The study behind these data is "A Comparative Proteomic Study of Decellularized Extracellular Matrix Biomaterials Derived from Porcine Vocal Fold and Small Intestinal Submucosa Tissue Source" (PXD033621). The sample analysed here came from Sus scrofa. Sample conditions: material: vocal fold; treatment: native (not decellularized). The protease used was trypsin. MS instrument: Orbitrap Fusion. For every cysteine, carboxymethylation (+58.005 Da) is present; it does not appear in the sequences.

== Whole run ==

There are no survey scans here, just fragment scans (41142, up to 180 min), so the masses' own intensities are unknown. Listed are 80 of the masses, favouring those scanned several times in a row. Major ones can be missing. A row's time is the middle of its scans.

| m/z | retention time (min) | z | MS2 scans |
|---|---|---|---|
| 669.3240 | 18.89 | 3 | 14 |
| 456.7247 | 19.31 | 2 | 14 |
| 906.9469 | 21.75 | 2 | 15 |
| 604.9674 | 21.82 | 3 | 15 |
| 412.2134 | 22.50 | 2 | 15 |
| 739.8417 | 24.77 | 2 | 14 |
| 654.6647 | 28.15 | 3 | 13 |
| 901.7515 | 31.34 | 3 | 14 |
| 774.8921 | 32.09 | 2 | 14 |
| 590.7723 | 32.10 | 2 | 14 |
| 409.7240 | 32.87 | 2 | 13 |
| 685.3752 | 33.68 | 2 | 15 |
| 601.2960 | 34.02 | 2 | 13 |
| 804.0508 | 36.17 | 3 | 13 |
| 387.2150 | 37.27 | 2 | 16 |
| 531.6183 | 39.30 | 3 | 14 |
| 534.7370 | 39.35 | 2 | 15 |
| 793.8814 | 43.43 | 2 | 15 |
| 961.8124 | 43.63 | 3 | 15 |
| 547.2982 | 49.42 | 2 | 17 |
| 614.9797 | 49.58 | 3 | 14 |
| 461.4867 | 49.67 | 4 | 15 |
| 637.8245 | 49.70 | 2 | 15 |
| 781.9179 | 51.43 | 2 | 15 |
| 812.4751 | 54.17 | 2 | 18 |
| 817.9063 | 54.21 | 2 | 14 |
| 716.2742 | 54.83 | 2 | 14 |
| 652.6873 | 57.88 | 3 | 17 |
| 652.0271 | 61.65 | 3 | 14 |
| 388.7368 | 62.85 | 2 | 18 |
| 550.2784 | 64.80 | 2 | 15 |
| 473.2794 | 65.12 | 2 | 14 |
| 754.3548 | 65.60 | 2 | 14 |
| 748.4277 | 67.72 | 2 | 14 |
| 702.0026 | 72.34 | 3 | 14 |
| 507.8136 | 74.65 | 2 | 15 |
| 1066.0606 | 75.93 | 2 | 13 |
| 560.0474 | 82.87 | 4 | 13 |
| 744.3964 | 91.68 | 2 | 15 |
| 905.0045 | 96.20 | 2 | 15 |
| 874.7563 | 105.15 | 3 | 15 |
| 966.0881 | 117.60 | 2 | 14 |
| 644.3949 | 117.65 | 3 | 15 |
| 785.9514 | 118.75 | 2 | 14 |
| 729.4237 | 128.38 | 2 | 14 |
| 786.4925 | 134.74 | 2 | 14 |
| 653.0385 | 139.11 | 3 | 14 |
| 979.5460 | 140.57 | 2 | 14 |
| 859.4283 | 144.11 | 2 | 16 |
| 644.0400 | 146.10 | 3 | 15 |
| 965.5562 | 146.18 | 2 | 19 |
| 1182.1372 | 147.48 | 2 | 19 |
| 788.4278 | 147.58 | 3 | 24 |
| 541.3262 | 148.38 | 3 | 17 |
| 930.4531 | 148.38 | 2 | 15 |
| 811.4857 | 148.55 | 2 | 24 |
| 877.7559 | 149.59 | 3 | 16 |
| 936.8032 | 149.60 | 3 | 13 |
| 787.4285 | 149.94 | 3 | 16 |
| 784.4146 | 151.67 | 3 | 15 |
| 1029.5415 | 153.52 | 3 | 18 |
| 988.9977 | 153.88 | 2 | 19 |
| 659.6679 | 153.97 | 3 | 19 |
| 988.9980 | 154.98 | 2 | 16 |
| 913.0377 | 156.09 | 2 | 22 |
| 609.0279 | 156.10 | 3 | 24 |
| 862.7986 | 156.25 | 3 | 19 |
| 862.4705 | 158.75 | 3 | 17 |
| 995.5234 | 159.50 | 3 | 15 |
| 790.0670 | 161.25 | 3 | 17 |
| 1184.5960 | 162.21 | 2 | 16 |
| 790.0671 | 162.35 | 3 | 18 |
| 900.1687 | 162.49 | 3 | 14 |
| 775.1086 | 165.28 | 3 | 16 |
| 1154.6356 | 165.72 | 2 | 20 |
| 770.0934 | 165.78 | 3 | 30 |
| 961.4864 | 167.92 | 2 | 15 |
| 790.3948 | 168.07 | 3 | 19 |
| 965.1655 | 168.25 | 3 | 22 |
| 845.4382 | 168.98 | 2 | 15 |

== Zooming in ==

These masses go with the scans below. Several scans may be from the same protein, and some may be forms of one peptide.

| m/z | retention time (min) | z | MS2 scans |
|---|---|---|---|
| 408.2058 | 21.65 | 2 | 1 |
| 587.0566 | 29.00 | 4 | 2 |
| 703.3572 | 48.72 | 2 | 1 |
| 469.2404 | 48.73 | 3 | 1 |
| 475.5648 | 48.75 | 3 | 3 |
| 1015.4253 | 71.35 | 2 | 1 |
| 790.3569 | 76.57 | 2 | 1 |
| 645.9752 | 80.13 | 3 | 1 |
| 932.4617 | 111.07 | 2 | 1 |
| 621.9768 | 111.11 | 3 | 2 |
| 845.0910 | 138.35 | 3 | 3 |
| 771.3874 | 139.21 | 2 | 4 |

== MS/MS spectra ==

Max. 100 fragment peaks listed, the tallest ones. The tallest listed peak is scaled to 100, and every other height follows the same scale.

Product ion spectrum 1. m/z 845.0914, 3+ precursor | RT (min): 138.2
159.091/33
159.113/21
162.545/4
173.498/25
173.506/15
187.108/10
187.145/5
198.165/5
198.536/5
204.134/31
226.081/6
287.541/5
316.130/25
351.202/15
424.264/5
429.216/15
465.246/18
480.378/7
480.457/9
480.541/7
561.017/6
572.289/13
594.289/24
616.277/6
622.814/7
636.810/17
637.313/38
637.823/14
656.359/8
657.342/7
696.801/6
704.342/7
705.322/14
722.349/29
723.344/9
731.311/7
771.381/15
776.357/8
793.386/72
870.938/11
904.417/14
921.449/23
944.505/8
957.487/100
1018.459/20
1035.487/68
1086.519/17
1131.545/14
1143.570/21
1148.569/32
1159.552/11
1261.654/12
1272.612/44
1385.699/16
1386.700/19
Interpreted peaks:
204.134,y2
351.202,y3
465.246,y4
594.289,y5
722.349,y6
793.386,y7
921.449,y8
1035.487,y9
1148.569,y10
1261.654,y11
187.108,b2
957.487,b9
1143.570,b10
572.289,b10(2+)
1272.612,b11
636.810,b11(2+)
1385.699,b12
870.938,b15(2+)
704.342,y6-H2O
705.322,y6-NH3
776.357,y7-NH3
904.417,y8-NH3
1018.459,y9-NH3
1131.545,y10-NH3
622.814,y11-NH3(2+)
159.113,a2
316.130,internal WE
429.216,internal IWE
159.091,imm. W
1386.700,b12 13C
Leading candidate: SVDGKEDLIWELLNQAQENFGK (99%)
Source protein: Inhibitor of carbonic anhydrase (INHCA, Q29545)

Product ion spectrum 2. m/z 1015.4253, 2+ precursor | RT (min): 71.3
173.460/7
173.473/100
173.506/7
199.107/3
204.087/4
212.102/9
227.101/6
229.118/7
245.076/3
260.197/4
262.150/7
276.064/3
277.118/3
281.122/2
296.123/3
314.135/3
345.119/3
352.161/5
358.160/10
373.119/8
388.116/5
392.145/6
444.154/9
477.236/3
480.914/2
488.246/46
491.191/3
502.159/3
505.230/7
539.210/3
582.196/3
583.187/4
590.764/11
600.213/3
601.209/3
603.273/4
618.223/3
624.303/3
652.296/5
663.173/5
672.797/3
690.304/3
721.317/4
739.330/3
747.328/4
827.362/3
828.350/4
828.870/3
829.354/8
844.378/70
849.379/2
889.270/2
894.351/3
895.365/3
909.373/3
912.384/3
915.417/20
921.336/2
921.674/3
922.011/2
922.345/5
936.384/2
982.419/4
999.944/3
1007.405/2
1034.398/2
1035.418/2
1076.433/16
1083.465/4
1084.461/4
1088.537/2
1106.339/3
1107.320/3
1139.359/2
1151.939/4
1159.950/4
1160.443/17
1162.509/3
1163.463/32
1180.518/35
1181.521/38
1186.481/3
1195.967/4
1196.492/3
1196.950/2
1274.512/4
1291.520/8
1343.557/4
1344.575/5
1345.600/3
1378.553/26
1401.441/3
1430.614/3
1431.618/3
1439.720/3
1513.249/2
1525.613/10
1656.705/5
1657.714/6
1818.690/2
Interpreted peaks:
262.150,y2
488.246,y4
603.273,y5
690.304,y6
747.328,y7
844.378,y8
915.417,y9
1076.433,y10
1163.463,y11
1291.520,y12
1378.553,y13
1525.613,y14
229.118,b2
358.160,b3
505.230,b4
652.296,b5
739.330,b6
1186.481,b10
721.317,b6-H2O
849.379,b7-H2O
477.236,a4
624.303,a5
296.123,internal PES-H2O
314.135,internal PES
392.145,internal DEF
539.210,internal DEFF
Leading candidate: LDEFFSQSCAPGSDPESR (99%)
Source protein: Inhibitor of carbonic anhydrase (INHCA, Q29545)

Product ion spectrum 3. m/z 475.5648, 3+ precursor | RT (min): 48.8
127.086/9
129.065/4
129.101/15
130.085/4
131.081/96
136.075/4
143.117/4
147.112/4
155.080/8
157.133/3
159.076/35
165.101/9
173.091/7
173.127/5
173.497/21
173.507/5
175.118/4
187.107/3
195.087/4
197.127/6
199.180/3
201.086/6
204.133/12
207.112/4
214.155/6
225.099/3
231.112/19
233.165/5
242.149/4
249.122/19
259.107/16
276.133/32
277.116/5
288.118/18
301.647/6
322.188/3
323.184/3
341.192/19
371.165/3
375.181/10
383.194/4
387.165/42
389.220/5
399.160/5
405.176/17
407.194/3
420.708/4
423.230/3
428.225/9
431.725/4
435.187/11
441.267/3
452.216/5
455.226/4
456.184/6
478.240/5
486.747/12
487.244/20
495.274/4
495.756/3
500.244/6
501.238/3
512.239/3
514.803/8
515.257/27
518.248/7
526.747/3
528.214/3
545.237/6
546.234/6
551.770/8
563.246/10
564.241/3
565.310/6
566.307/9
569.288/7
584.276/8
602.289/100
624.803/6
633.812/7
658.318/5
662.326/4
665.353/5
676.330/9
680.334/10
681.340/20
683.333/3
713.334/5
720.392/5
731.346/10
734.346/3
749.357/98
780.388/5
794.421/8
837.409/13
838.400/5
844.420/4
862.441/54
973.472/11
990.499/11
Interpreted peaks:
147.112,y1
204.133,y2
341.192,y3
428.225,y4
515.257,y5
602.289,y6
301.647,y6(2+)
749.357,y7
375.181,y7(2+)
862.441,y8
431.725,y8(2+)
990.499,y9
495.756,y9(2+)
569.288,y10(2+)
633.812,y11(2+)
159.076,b2
288.118,b3
435.187,b4
563.246,b5
676.330,b6
129.101,y1-H2O
130.085,y1-NH3
187.107,y2-NH3
323.184,y3-H2O
584.276,y6-H2O
731.346,y7-H2O
973.472,y9-NH3
486.747,y9-H2O(2+)
487.244,y9-NH3(2+)
624.803,y11-H2O(2+)
545.237,b5-H2O
658.318,b6-H2O
131.081,a2
407.194,a4
173.091,internal AE-CO
195.087,internal HG
201.086,internal AE
214.155,internal QL-CO
225.099,internal SH
242.149,internal QL
249.122,internal EF-CO
259.107,internal EF-H2O
276.133,internal FQ
277.116,internal EF
387.165,internal EFQ-H2O
389.220,internal FQL
399.160,internal SSSH
405.176,internal EFQ
Leading candidate: SAEFQLFSSSHGK (99%)
Source protein: Inhibitor of carbonic anhydrase (INHCA, Q29545)

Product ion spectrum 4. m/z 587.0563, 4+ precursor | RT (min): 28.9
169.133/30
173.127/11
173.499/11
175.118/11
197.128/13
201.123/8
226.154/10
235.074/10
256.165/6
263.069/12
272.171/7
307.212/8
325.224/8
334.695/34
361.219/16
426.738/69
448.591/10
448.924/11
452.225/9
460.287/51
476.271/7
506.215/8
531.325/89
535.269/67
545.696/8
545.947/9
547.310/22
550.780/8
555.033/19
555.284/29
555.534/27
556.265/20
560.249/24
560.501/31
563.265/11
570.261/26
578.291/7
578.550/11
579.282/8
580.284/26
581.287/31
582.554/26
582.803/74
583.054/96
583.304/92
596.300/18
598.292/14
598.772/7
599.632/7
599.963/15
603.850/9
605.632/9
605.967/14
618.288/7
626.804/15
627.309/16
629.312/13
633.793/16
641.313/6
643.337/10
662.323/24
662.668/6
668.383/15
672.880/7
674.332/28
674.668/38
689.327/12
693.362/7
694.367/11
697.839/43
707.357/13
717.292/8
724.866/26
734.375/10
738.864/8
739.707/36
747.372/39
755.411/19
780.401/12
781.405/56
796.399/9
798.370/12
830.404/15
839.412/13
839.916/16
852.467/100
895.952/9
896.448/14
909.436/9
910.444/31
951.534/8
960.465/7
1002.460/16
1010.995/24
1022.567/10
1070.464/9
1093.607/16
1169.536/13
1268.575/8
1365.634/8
Interpreted peaks:
175.118,y1
361.219,y3
460.287,y4
531.325,y5
668.383,y6
334.695,y6(2+)
755.411,y7
852.467,y8
426.738,y8(2+)
951.534,y9
476.271,y9(2+)
1022.567,y10
1093.607,y11
547.310,y11(2+)
603.850,y12(2+)
448.591,y13(3+)
796.399,y15(2+)
895.952,y17(2+)
960.465,y18(2+)
1010.995,y19(2+)
674.332,y19(3+)
707.357,y20(3+)
739.707,y21(3+)
555.033,y21(4+)
226.154,b2
325.224,b3
1002.460,b9
570.261,b10(2+)
626.804,b11(2+)
662.323,b12(2+)
697.839,b13(2+)
747.372,b14(2+)
839.412,b16(2+)
605.632,b17(3+)
629.312,b18(3+)
307.212,b3-H2O
618.288,b11-NH3(2+)
689.327,b13-NH3(2+)
738.864,b14-NH3(2+)
830.404,b16-H2O(2+)
582.554,precursor-H2O(4+)
582.803,precursor-NH3(4+)
169.133,internal PV-CO
173.127,internal VT-CO
197.128,internal PV
201.123,internal VT
256.165,internal LAA
448.924,y13(3+) 13C
555.284,y21(4+) 13C
555.534,y21(4+) 13C2
583.054,precursor-NH3(4+) 13C
583.304,precursor-NH3(4+) 13C2
605.967,b17(3+) 13C
627.309,b11(2+) 13C
674.668,y19(3+) 13C
839.916,b16(2+) 13C
896.448,y17(2+) 13C
Leading candidate: KPVTEAQSCHLAAVPSHAVVSR (99%)
Source protein: Inhibitor of carbonic anhydrase (INHCA, Q29545)

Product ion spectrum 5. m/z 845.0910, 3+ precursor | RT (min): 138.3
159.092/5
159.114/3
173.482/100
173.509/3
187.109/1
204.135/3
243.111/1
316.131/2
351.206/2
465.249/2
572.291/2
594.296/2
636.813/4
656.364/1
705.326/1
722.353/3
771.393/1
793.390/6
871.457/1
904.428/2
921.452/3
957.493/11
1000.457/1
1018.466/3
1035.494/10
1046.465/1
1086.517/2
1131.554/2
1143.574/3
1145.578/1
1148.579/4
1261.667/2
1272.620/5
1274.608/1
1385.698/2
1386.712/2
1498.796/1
The same precursor as scan 1 and at about the same time. Recurring here: scan 1's y4, y5, y6, y7, y8, y9, y10 and y11.
Interpreted peaks:
204.135,y2
351.206,y3
465.249,y4
594.296,y5
722.353,y6
793.390,y7
921.452,y8
1035.494,y9
1148.579,y10
1261.667,y11
187.109,b2
957.493,b9
1143.574,b10
572.291,b10(2+)
1272.620,b11
636.813,b11(2+)
1385.698,b12
1498.796,b13
705.326,y6-NH3
904.428,y8-NH3
1018.466,y9-NH3
1131.554,y10-NH3
159.114,a2
243.111,internal NQ
316.131,internal WE
159.092,imm. W
1386.712,b12 13C
Leading candidate: SVDGKEDLIWELLNQAQENFGK (99%)
Source protein: Inhibitor of carbonic anhydrase (INHCA, Q29545)

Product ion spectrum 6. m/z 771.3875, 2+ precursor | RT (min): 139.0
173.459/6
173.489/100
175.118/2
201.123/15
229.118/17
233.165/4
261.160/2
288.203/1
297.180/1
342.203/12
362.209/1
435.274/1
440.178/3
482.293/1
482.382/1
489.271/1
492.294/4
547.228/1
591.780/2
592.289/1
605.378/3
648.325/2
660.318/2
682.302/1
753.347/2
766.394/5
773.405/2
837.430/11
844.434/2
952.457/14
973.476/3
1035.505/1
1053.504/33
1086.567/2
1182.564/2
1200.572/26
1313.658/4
Interpreted peaks:
175.118,y1
288.203,y2
435.274,y3
492.294,y4
605.378,y5
766.394,y6
837.430,y7
952.457,y8
1053.504,y9
1200.572,y10
1313.658,y11
229.118,b2
342.203,b3
489.271,b4
1182.564,y10-H2O
591.780,y10-H2O(2+)
648.325,y11-H2O(2+)
201.123,a2
233.165,internal LF-CO
261.160,internal LF
362.209,internal LFT
Leading candidate: DLLFTDACLGFLR (99%)
Source protein: Inhibitor of carbonic anhydrase (INHCA, Q29545)

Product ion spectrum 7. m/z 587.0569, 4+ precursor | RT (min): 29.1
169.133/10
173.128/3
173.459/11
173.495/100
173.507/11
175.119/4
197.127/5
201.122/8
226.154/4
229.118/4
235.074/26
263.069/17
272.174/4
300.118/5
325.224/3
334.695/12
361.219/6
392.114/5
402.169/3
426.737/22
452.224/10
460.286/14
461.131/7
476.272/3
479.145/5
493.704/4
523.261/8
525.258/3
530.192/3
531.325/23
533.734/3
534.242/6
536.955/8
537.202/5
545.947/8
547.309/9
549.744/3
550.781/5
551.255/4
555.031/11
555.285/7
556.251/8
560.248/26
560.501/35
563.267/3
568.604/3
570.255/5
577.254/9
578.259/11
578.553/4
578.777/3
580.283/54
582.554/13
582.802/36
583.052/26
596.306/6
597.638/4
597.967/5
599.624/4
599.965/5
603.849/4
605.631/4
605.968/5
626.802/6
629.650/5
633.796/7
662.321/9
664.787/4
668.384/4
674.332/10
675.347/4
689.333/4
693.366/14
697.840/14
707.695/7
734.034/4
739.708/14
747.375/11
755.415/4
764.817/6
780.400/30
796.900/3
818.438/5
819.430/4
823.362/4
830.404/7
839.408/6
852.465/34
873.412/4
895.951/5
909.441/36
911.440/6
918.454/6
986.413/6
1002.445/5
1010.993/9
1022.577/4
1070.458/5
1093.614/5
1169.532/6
Same precursor as scan 4 and at about the same time. Recurring here: that scan's y11, y11(2+), y12(2+), y17(2+), y19(2+), y19(3+), y21(3+) and y21(4+).
Interpreted peaks:
175.119,y1
361.219,y3
460.286,y4
531.325,y5
668.384,y6
334.695,y6(2+)
755.415,y7
852.465,y8
426.737,y8(2+)
476.272,y9(2+)
1022.577,y10
1093.614,y11
547.309,y11(2+)
603.849,y12(2+)
895.951,y17(2+)
597.638,y17(3+)
1010.993,y19(2+)
674.332,y19(3+)
739.708,y21(3+)
555.031,y21(4+)
226.154,b2
325.224,b3
1002.445,b9
570.255,b10(2+)
626.802,b11(2+)
662.321,b12(2+)
697.840,b13(2+)
747.375,b14(2+)
839.408,b16(2+)
605.631,b17(3+)
689.333,b13-NH3(2+)
830.404,b16-H2O(2+)
582.554,precursor-H2O(4+)
582.802,precursor-NH3(4+)
555.285,y21(4+) 13C
583.052,precursor-NH3(4+) 13C
597.967,y17(3+) 13C
605.968,b17(3+) 13C
Leading candidate: KPVTEAQSCHLAAVPSHAVVSR (99%)
Source protein: Inhibitor of carbonic anhydrase (INHCA, Q29545)

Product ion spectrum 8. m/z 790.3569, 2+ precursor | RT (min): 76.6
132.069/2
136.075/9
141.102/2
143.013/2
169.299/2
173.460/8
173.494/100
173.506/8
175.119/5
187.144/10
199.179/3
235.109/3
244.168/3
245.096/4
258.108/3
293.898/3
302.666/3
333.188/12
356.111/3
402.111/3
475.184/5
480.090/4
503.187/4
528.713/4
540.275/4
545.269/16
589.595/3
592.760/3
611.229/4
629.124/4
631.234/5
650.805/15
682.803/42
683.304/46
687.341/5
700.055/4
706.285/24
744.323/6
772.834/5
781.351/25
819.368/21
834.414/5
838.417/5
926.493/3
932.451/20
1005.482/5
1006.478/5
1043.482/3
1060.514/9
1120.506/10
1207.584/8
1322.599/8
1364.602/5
Interpreted peaks:
175.119,y1
333.188,y3
545.269,y5
706.285,y6
819.368,y7
932.451,y8
1060.514,y9
1207.584,y10
1322.599,y11
258.108,b2
1043.482,y9-NH3
356.111,b3-NH3
631.234,b5-NH3
744.323,b6-NH3
781.351,precursor-H2O(2+)
Leading candidate: QEDFQLLCPDGTR (99%)
Source protein: Inhibitor of carbonic anhydrase (INHCA, Q29545)

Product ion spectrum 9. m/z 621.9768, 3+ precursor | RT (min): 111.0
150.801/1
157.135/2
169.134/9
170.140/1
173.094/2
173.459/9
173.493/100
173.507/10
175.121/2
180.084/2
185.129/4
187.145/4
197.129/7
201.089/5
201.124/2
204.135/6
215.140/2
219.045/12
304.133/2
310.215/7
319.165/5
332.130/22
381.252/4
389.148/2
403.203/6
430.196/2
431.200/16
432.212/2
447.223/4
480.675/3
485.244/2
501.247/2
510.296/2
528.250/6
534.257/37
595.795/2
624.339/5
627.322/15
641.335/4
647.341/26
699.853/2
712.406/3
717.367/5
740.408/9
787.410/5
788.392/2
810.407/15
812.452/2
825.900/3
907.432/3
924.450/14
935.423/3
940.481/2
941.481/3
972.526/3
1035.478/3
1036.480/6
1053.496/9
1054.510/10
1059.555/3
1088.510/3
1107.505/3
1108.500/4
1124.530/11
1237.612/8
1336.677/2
Interpreted peaks:
204.135,y2
319.165,y3
447.223,y4
534.257,y5
647.341,y6
810.407,y7
924.450,y8
1053.496,y9
1124.530,y10
1237.612,y11
1336.677,y12
717.367,y13(2+)
219.045,b2
332.130,b3
431.200,b4
528.250,b5
627.322,b6
740.408,b7
940.481,b9
430.196,y4-NH3
907.432,y8-NH3
1035.478,y9-H2O
1036.480,y9-NH3
1107.505,y10-NH3
304.133,a3
403.203,a4
157.135,internal LA-CO
169.134,internal VP-CO
173.094,internal AE-CO
185.129,internal LA
197.129,internal VP
201.089,internal AE
201.124,internal LS
310.215,internal LVP
381.252,internal PVLA
510.296,internal PVLAE
624.339,internal PVLAEN
1108.500,y10-NH3 13C
Leading candidate: CGLVPVLAENYLSQDGK (99%)
Source protein: Inhibitor of carbonic anhydrase (INHCA, Q29545)

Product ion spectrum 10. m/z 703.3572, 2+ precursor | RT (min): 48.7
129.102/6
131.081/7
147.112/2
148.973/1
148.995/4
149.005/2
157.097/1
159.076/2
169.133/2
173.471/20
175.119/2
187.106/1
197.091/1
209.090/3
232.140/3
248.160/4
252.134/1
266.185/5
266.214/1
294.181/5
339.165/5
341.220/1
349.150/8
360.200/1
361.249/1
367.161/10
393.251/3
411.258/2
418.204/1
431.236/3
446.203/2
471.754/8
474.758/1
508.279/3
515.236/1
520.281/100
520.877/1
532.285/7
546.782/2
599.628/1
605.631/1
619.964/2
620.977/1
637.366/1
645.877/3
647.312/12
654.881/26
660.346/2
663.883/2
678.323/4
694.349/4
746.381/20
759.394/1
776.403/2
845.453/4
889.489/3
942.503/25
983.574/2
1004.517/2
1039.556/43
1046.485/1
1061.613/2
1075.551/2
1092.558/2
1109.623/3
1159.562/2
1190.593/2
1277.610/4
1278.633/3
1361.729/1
Interpreted peaks:
175.119,y1
776.403,y6
889.489,y7
1004.517,y8
1075.551,y9
1277.610,y11
694.349,precursor-H2O(2+)
Leading candidate: KSDADLTWNSLR (90%)
Source protein: Inhibitor of carbonic anhydrase (INHCA, Q29545)

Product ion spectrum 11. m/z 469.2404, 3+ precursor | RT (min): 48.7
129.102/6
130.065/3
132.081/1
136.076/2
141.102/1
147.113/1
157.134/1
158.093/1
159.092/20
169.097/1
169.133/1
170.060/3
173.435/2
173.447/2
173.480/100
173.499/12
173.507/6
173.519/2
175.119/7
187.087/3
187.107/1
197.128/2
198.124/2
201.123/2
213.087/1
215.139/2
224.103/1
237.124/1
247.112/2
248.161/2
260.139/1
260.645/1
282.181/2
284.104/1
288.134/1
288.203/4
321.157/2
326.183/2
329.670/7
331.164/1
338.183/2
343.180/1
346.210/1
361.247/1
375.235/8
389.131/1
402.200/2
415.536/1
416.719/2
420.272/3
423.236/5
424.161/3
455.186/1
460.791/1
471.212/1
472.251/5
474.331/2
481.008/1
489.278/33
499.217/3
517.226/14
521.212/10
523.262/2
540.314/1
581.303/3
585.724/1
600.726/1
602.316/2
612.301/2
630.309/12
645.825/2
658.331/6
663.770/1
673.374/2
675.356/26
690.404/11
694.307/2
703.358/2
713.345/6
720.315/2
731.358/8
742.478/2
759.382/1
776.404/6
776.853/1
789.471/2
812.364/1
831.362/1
Interpreted peaks:
175.119,y1
288.203,y2
375.235,y3
489.278,y4
675.356,y5
338.183,y5(2+)
776.404,y6
331.164,b3
402.200,b4
517.226,b5
630.309,b6
731.358,b7
158.093,y1-NH3
472.251,y4-NH3
658.331,y5-NH3
329.670,y5-NH3(2+)
759.382,y6-NH3
198.124,b2-H2O
499.217,b5-H2O
612.301,b6-H2O
713.345,b7-H2O
602.316,a6
703.358,precursor(2+)
197.128,internal LT-H2O
201.123,internal SL
215.139,internal LT
260.139,internal TW-CO
288.134,internal TW
389.131,internal SDAD
159.092,imm. W
Leading candidate: KSDADLTWNSLR (99%)
Source protein: Inhibitor of carbonic anhydrase (INHCA, Q29545)

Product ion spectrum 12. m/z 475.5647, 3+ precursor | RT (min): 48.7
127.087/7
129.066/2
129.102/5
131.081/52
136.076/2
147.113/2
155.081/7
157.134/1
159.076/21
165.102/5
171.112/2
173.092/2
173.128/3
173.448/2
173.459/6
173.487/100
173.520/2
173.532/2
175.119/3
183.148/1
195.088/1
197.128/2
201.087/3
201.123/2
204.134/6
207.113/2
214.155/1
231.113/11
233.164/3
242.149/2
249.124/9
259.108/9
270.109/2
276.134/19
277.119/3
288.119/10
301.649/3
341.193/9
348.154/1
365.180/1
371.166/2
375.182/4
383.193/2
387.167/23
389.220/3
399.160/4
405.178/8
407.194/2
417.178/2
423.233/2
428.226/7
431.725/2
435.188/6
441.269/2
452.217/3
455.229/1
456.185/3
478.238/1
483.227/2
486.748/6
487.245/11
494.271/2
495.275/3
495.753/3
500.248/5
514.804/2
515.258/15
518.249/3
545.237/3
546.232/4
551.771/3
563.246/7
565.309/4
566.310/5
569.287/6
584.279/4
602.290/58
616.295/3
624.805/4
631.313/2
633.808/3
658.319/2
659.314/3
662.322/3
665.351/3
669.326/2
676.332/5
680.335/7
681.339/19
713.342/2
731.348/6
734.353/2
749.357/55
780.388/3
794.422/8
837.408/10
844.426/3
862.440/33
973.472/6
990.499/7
The same precursor as scan 3 and at about the same time. The peaks in common include scan 3's y7, y7(2+), y8, y8(2+), y9, y9(2+), y10(2+) and y11(2+).
Interpreted peaks:
147.113,y1
204.134,y2
341.193,y3
428.226,y4
515.258,y5
602.290,y6
301.649,y6(2+)
749.357,y7
375.182,y7(2+)
862.440,y8
431.725,y8(2+)
990.499,y9
495.753,y9(2+)
569.287,y10(2+)
633.808,y11(2+)
669.326,y12(2+)
159.076,b2
288.119,b3
435.188,b4
563.246,b5
676.332,b6
129.102,y1-H2O
249.124,y5-H2O(2+)
584.279,y6-H2O
731.348,y7-H2O
844.426,y8-H2O
973.472,y9-NH3
486.748,y9-H2O(2+)
487.245,y9-NH3(2+)
624.805,y11-H2O(2+)
270.109,b3-H2O
417.178,b4-H2O
545.237,b5-H2O
658.319,b6-H2O
131.081,a2
407.194,a4
173.092,internal AE-CO
195.088,internal HG
201.087,internal AE
214.155,internal QL-CO
242.149,internal QL
259.108,internal EF-H2O
276.134,internal FQ
277.119,internal EF
348.154,internal AEF
387.167,internal EFQ-H2O
389.220,internal FQL
399.160,internal SSSH
405.178,internal EFQ
Leading candidate: SAEFQLFSSSHGK (99%)
Source protein: Inhibitor of carbonic anhydrase (INHCA, Q29545)
Likely co-fragmented peptide: GPIDAAFTR [z=2] - b2 155.081, y1 175.119, b4 383.193, y3 423.233, y4 494.271, y5 565.309, y6 680.335

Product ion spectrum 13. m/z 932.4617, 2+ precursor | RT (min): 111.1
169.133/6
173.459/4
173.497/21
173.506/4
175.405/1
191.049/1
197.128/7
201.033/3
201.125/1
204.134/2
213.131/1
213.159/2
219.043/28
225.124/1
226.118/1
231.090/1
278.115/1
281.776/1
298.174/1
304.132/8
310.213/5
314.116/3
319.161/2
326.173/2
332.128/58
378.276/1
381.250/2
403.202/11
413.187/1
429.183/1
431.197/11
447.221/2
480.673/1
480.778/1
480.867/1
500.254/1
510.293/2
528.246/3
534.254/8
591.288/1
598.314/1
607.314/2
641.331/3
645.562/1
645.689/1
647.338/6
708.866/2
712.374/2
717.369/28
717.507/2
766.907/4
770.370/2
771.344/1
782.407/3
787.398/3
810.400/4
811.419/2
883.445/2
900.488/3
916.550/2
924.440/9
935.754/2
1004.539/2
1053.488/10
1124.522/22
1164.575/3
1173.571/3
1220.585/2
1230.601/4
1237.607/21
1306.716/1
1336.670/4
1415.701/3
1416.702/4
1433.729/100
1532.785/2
Same neutral mass as scan 9, in a different charge state and at about the same time. Recurring here: scan 9's y6, y7, y8, y9, y10, y11, y12 and y13(2+).
Interpreted peaks:
204.134,y2
319.161,y3
447.221,y4
534.254,y5
647.338,y6
810.400,y7
924.440,y8
1053.488,y9
1124.522,y10
1237.607,y11
1336.670,y12
1433.729,y13
717.369,y13(2+)
1532.785,y14
766.907,y14(2+)
219.043,b2
332.128,b3
431.197,b4
528.246,b5
1220.585,y11-NH3
1415.701,y13-H2O
1416.702,y13-NH3
201.033,b2-H2O
314.116,b3-H2O
413.187,b4-H2O
191.049,a2
304.132,a3
403.202,a4
500.254,a5
169.133,internal VP-CO
197.128,internal VP
201.125,internal LS
213.159,internal LV
278.115,internal NY
310.213,internal LVP
381.250,internal PVLA
510.293,internal PVLAE
Leading candidate: CGLVPVLAENYLSQDGK (99%)
Source protein: Inhibitor of carbonic anhydrase (INHCA, Q29545)

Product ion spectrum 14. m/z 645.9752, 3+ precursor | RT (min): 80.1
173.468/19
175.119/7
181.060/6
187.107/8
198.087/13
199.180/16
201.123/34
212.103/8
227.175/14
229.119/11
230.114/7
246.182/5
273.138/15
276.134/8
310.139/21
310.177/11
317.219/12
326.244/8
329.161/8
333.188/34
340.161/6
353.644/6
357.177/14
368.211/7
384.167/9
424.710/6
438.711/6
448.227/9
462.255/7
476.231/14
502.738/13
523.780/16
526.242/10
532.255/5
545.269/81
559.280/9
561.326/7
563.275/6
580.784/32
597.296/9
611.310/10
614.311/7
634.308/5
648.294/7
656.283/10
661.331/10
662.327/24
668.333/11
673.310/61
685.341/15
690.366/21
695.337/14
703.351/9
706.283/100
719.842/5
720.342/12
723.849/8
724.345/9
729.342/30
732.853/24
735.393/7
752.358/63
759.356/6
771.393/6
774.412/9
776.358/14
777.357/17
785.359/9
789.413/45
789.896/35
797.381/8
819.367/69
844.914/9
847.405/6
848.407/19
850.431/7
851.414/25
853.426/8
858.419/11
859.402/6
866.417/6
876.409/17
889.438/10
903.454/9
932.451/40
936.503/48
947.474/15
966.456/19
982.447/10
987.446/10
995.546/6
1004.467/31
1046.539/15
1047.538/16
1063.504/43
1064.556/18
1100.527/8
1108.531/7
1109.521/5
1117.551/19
Against scan 8, this peptide measures about 356.20 Da heavier. Shared peaks include scan 8's y1, y3, y5, y6, y7 and y8. Moved by the same mass: scan 8's b2 to 614.311 (b5 here).
Interpreted peaks:
175.119,y1
333.188,y3
545.269,y5
273.138,y5(2+)
706.283,y6
353.644,y6(2+)
819.367,y7
932.451,y8
229.119,b2
614.311,b5
729.342,b6
876.409,b7
438.711,b7(2+)
1004.467,b8
502.738,b8(2+)
1117.551,b9
559.280,b9(2+)
987.446,b8-NH3
1100.527,b9-NH3
201.123,a2
Leading candidate: DLKQEDFQLLCPDGTR (99%)
Source protein: Inhibitor of carbonic anhydrase (INHCA, Q29545)

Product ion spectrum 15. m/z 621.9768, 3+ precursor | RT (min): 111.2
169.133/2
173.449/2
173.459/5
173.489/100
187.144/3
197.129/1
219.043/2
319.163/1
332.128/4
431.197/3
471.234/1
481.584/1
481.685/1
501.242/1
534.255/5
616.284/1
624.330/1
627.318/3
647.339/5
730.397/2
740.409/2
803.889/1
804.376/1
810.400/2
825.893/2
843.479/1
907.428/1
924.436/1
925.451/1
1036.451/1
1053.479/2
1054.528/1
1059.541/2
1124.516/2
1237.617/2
Same precursor as scan 9 and at about the same time. Recurring here: scan 9's y3, y5, y6, y7, y8, y9, y10 and y11.
Interpreted peaks:
319.163,y3
534.255,y5
647.339,y6
810.400,y7
924.436,y8
1053.479,y9
1124.516,y10
1237.617,y11
219.043,b2
332.128,b3
431.197,b4
627.318,b6
740.409,b7
1054.528,b10
907.428,y8-NH3
1036.451,y9-NH3
Leading candidate: CGLVPVLAENYLSQDGK (99%)
Source protein: Inhibitor of carbonic anhydrase (INHCA, Q29545)

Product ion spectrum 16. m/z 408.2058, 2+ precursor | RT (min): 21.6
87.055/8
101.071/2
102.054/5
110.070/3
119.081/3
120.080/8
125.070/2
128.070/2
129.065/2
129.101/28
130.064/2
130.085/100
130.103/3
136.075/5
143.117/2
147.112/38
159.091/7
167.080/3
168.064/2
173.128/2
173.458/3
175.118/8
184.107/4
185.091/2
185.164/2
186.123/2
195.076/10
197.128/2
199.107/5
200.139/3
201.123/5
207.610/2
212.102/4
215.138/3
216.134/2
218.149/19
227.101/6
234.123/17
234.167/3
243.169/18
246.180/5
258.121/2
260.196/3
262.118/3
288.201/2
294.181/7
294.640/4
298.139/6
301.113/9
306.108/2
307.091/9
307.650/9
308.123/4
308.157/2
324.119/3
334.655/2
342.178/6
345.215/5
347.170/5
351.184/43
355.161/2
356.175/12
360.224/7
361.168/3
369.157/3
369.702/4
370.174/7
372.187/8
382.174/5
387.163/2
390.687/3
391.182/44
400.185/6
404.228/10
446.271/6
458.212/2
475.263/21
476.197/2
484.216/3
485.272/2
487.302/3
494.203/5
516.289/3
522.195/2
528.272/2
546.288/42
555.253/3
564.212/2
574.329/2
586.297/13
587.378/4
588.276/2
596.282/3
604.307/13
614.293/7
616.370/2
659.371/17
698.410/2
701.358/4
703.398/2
Interpreted peaks:
147.112,y1
218.149,y2
404.228,y3
475.263,y4
604.307,y5
701.358,y6
351.184,y6(2+)
212.102,b2
129.101,y1-H2O
130.085,y1-NH3
200.139,y2-H2O
201.123,y2-NH3
586.297,y5-H2O
342.178,y6-H2O(2+)
195.076,b2-NH3
324.119,b3-NH3
87.055,a1
184.107,a2
199.107,internal PE-CO
227.101,internal PE
258.121,internal AW
298.139,internal PEA
369.157,internal EAW-H2O
387.163,internal EAW
484.216,internal PEAW
555.253,internal PEAWA
102.054,imm. E
159.091,imm. W
130.103,y1-H2O 13C
Leading candidate: NPEAWAK (99%)
Source protein: Inhibitor of carbonic anhydrase (INHCA, Q29545)

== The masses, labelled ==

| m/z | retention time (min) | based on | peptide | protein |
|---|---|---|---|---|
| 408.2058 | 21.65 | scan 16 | NPEAWAK | INHCA |
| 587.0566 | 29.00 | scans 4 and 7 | KPVTEAQSCHLAAVPSHAVVSR | INHCA |
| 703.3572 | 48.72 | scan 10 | KSDADLTWNSLR | INHCA |
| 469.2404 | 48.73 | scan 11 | KSDADLTWNSLR | INHCA |
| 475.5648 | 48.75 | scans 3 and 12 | SAEFQLFSSSHGK | INHCA |
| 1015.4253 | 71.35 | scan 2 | LDEFFSQSCAPGSDPESR | INHCA |
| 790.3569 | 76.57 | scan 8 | QEDFQLLCPDGTR | INHCA |
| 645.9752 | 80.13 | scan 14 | DLKQEDFQLLCPDGTR | INHCA |
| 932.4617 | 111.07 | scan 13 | CGLVPVLAENYLSQDGK | INHCA |
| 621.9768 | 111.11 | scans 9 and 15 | CGLVPVLAENYLSQDGK | INHCA |
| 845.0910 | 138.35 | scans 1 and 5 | SVDGKEDLIWELLNQAQENFGK | INHCA |
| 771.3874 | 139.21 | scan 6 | DLLFTDACLGFLR | INHCA |

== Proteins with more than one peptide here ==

- Scans 1, 2, 3, 4, 5, 6, 7, 8, 9, 10, 11, 12, 13, 14, 15 and 16: 10 peptides of Inhibitor of carbonic anhydrase (INHCA, Q29545). These scans cover residues 274-295, 298-323, 417-433, 456-467, 498-515 and 572-616 of its 704 residues.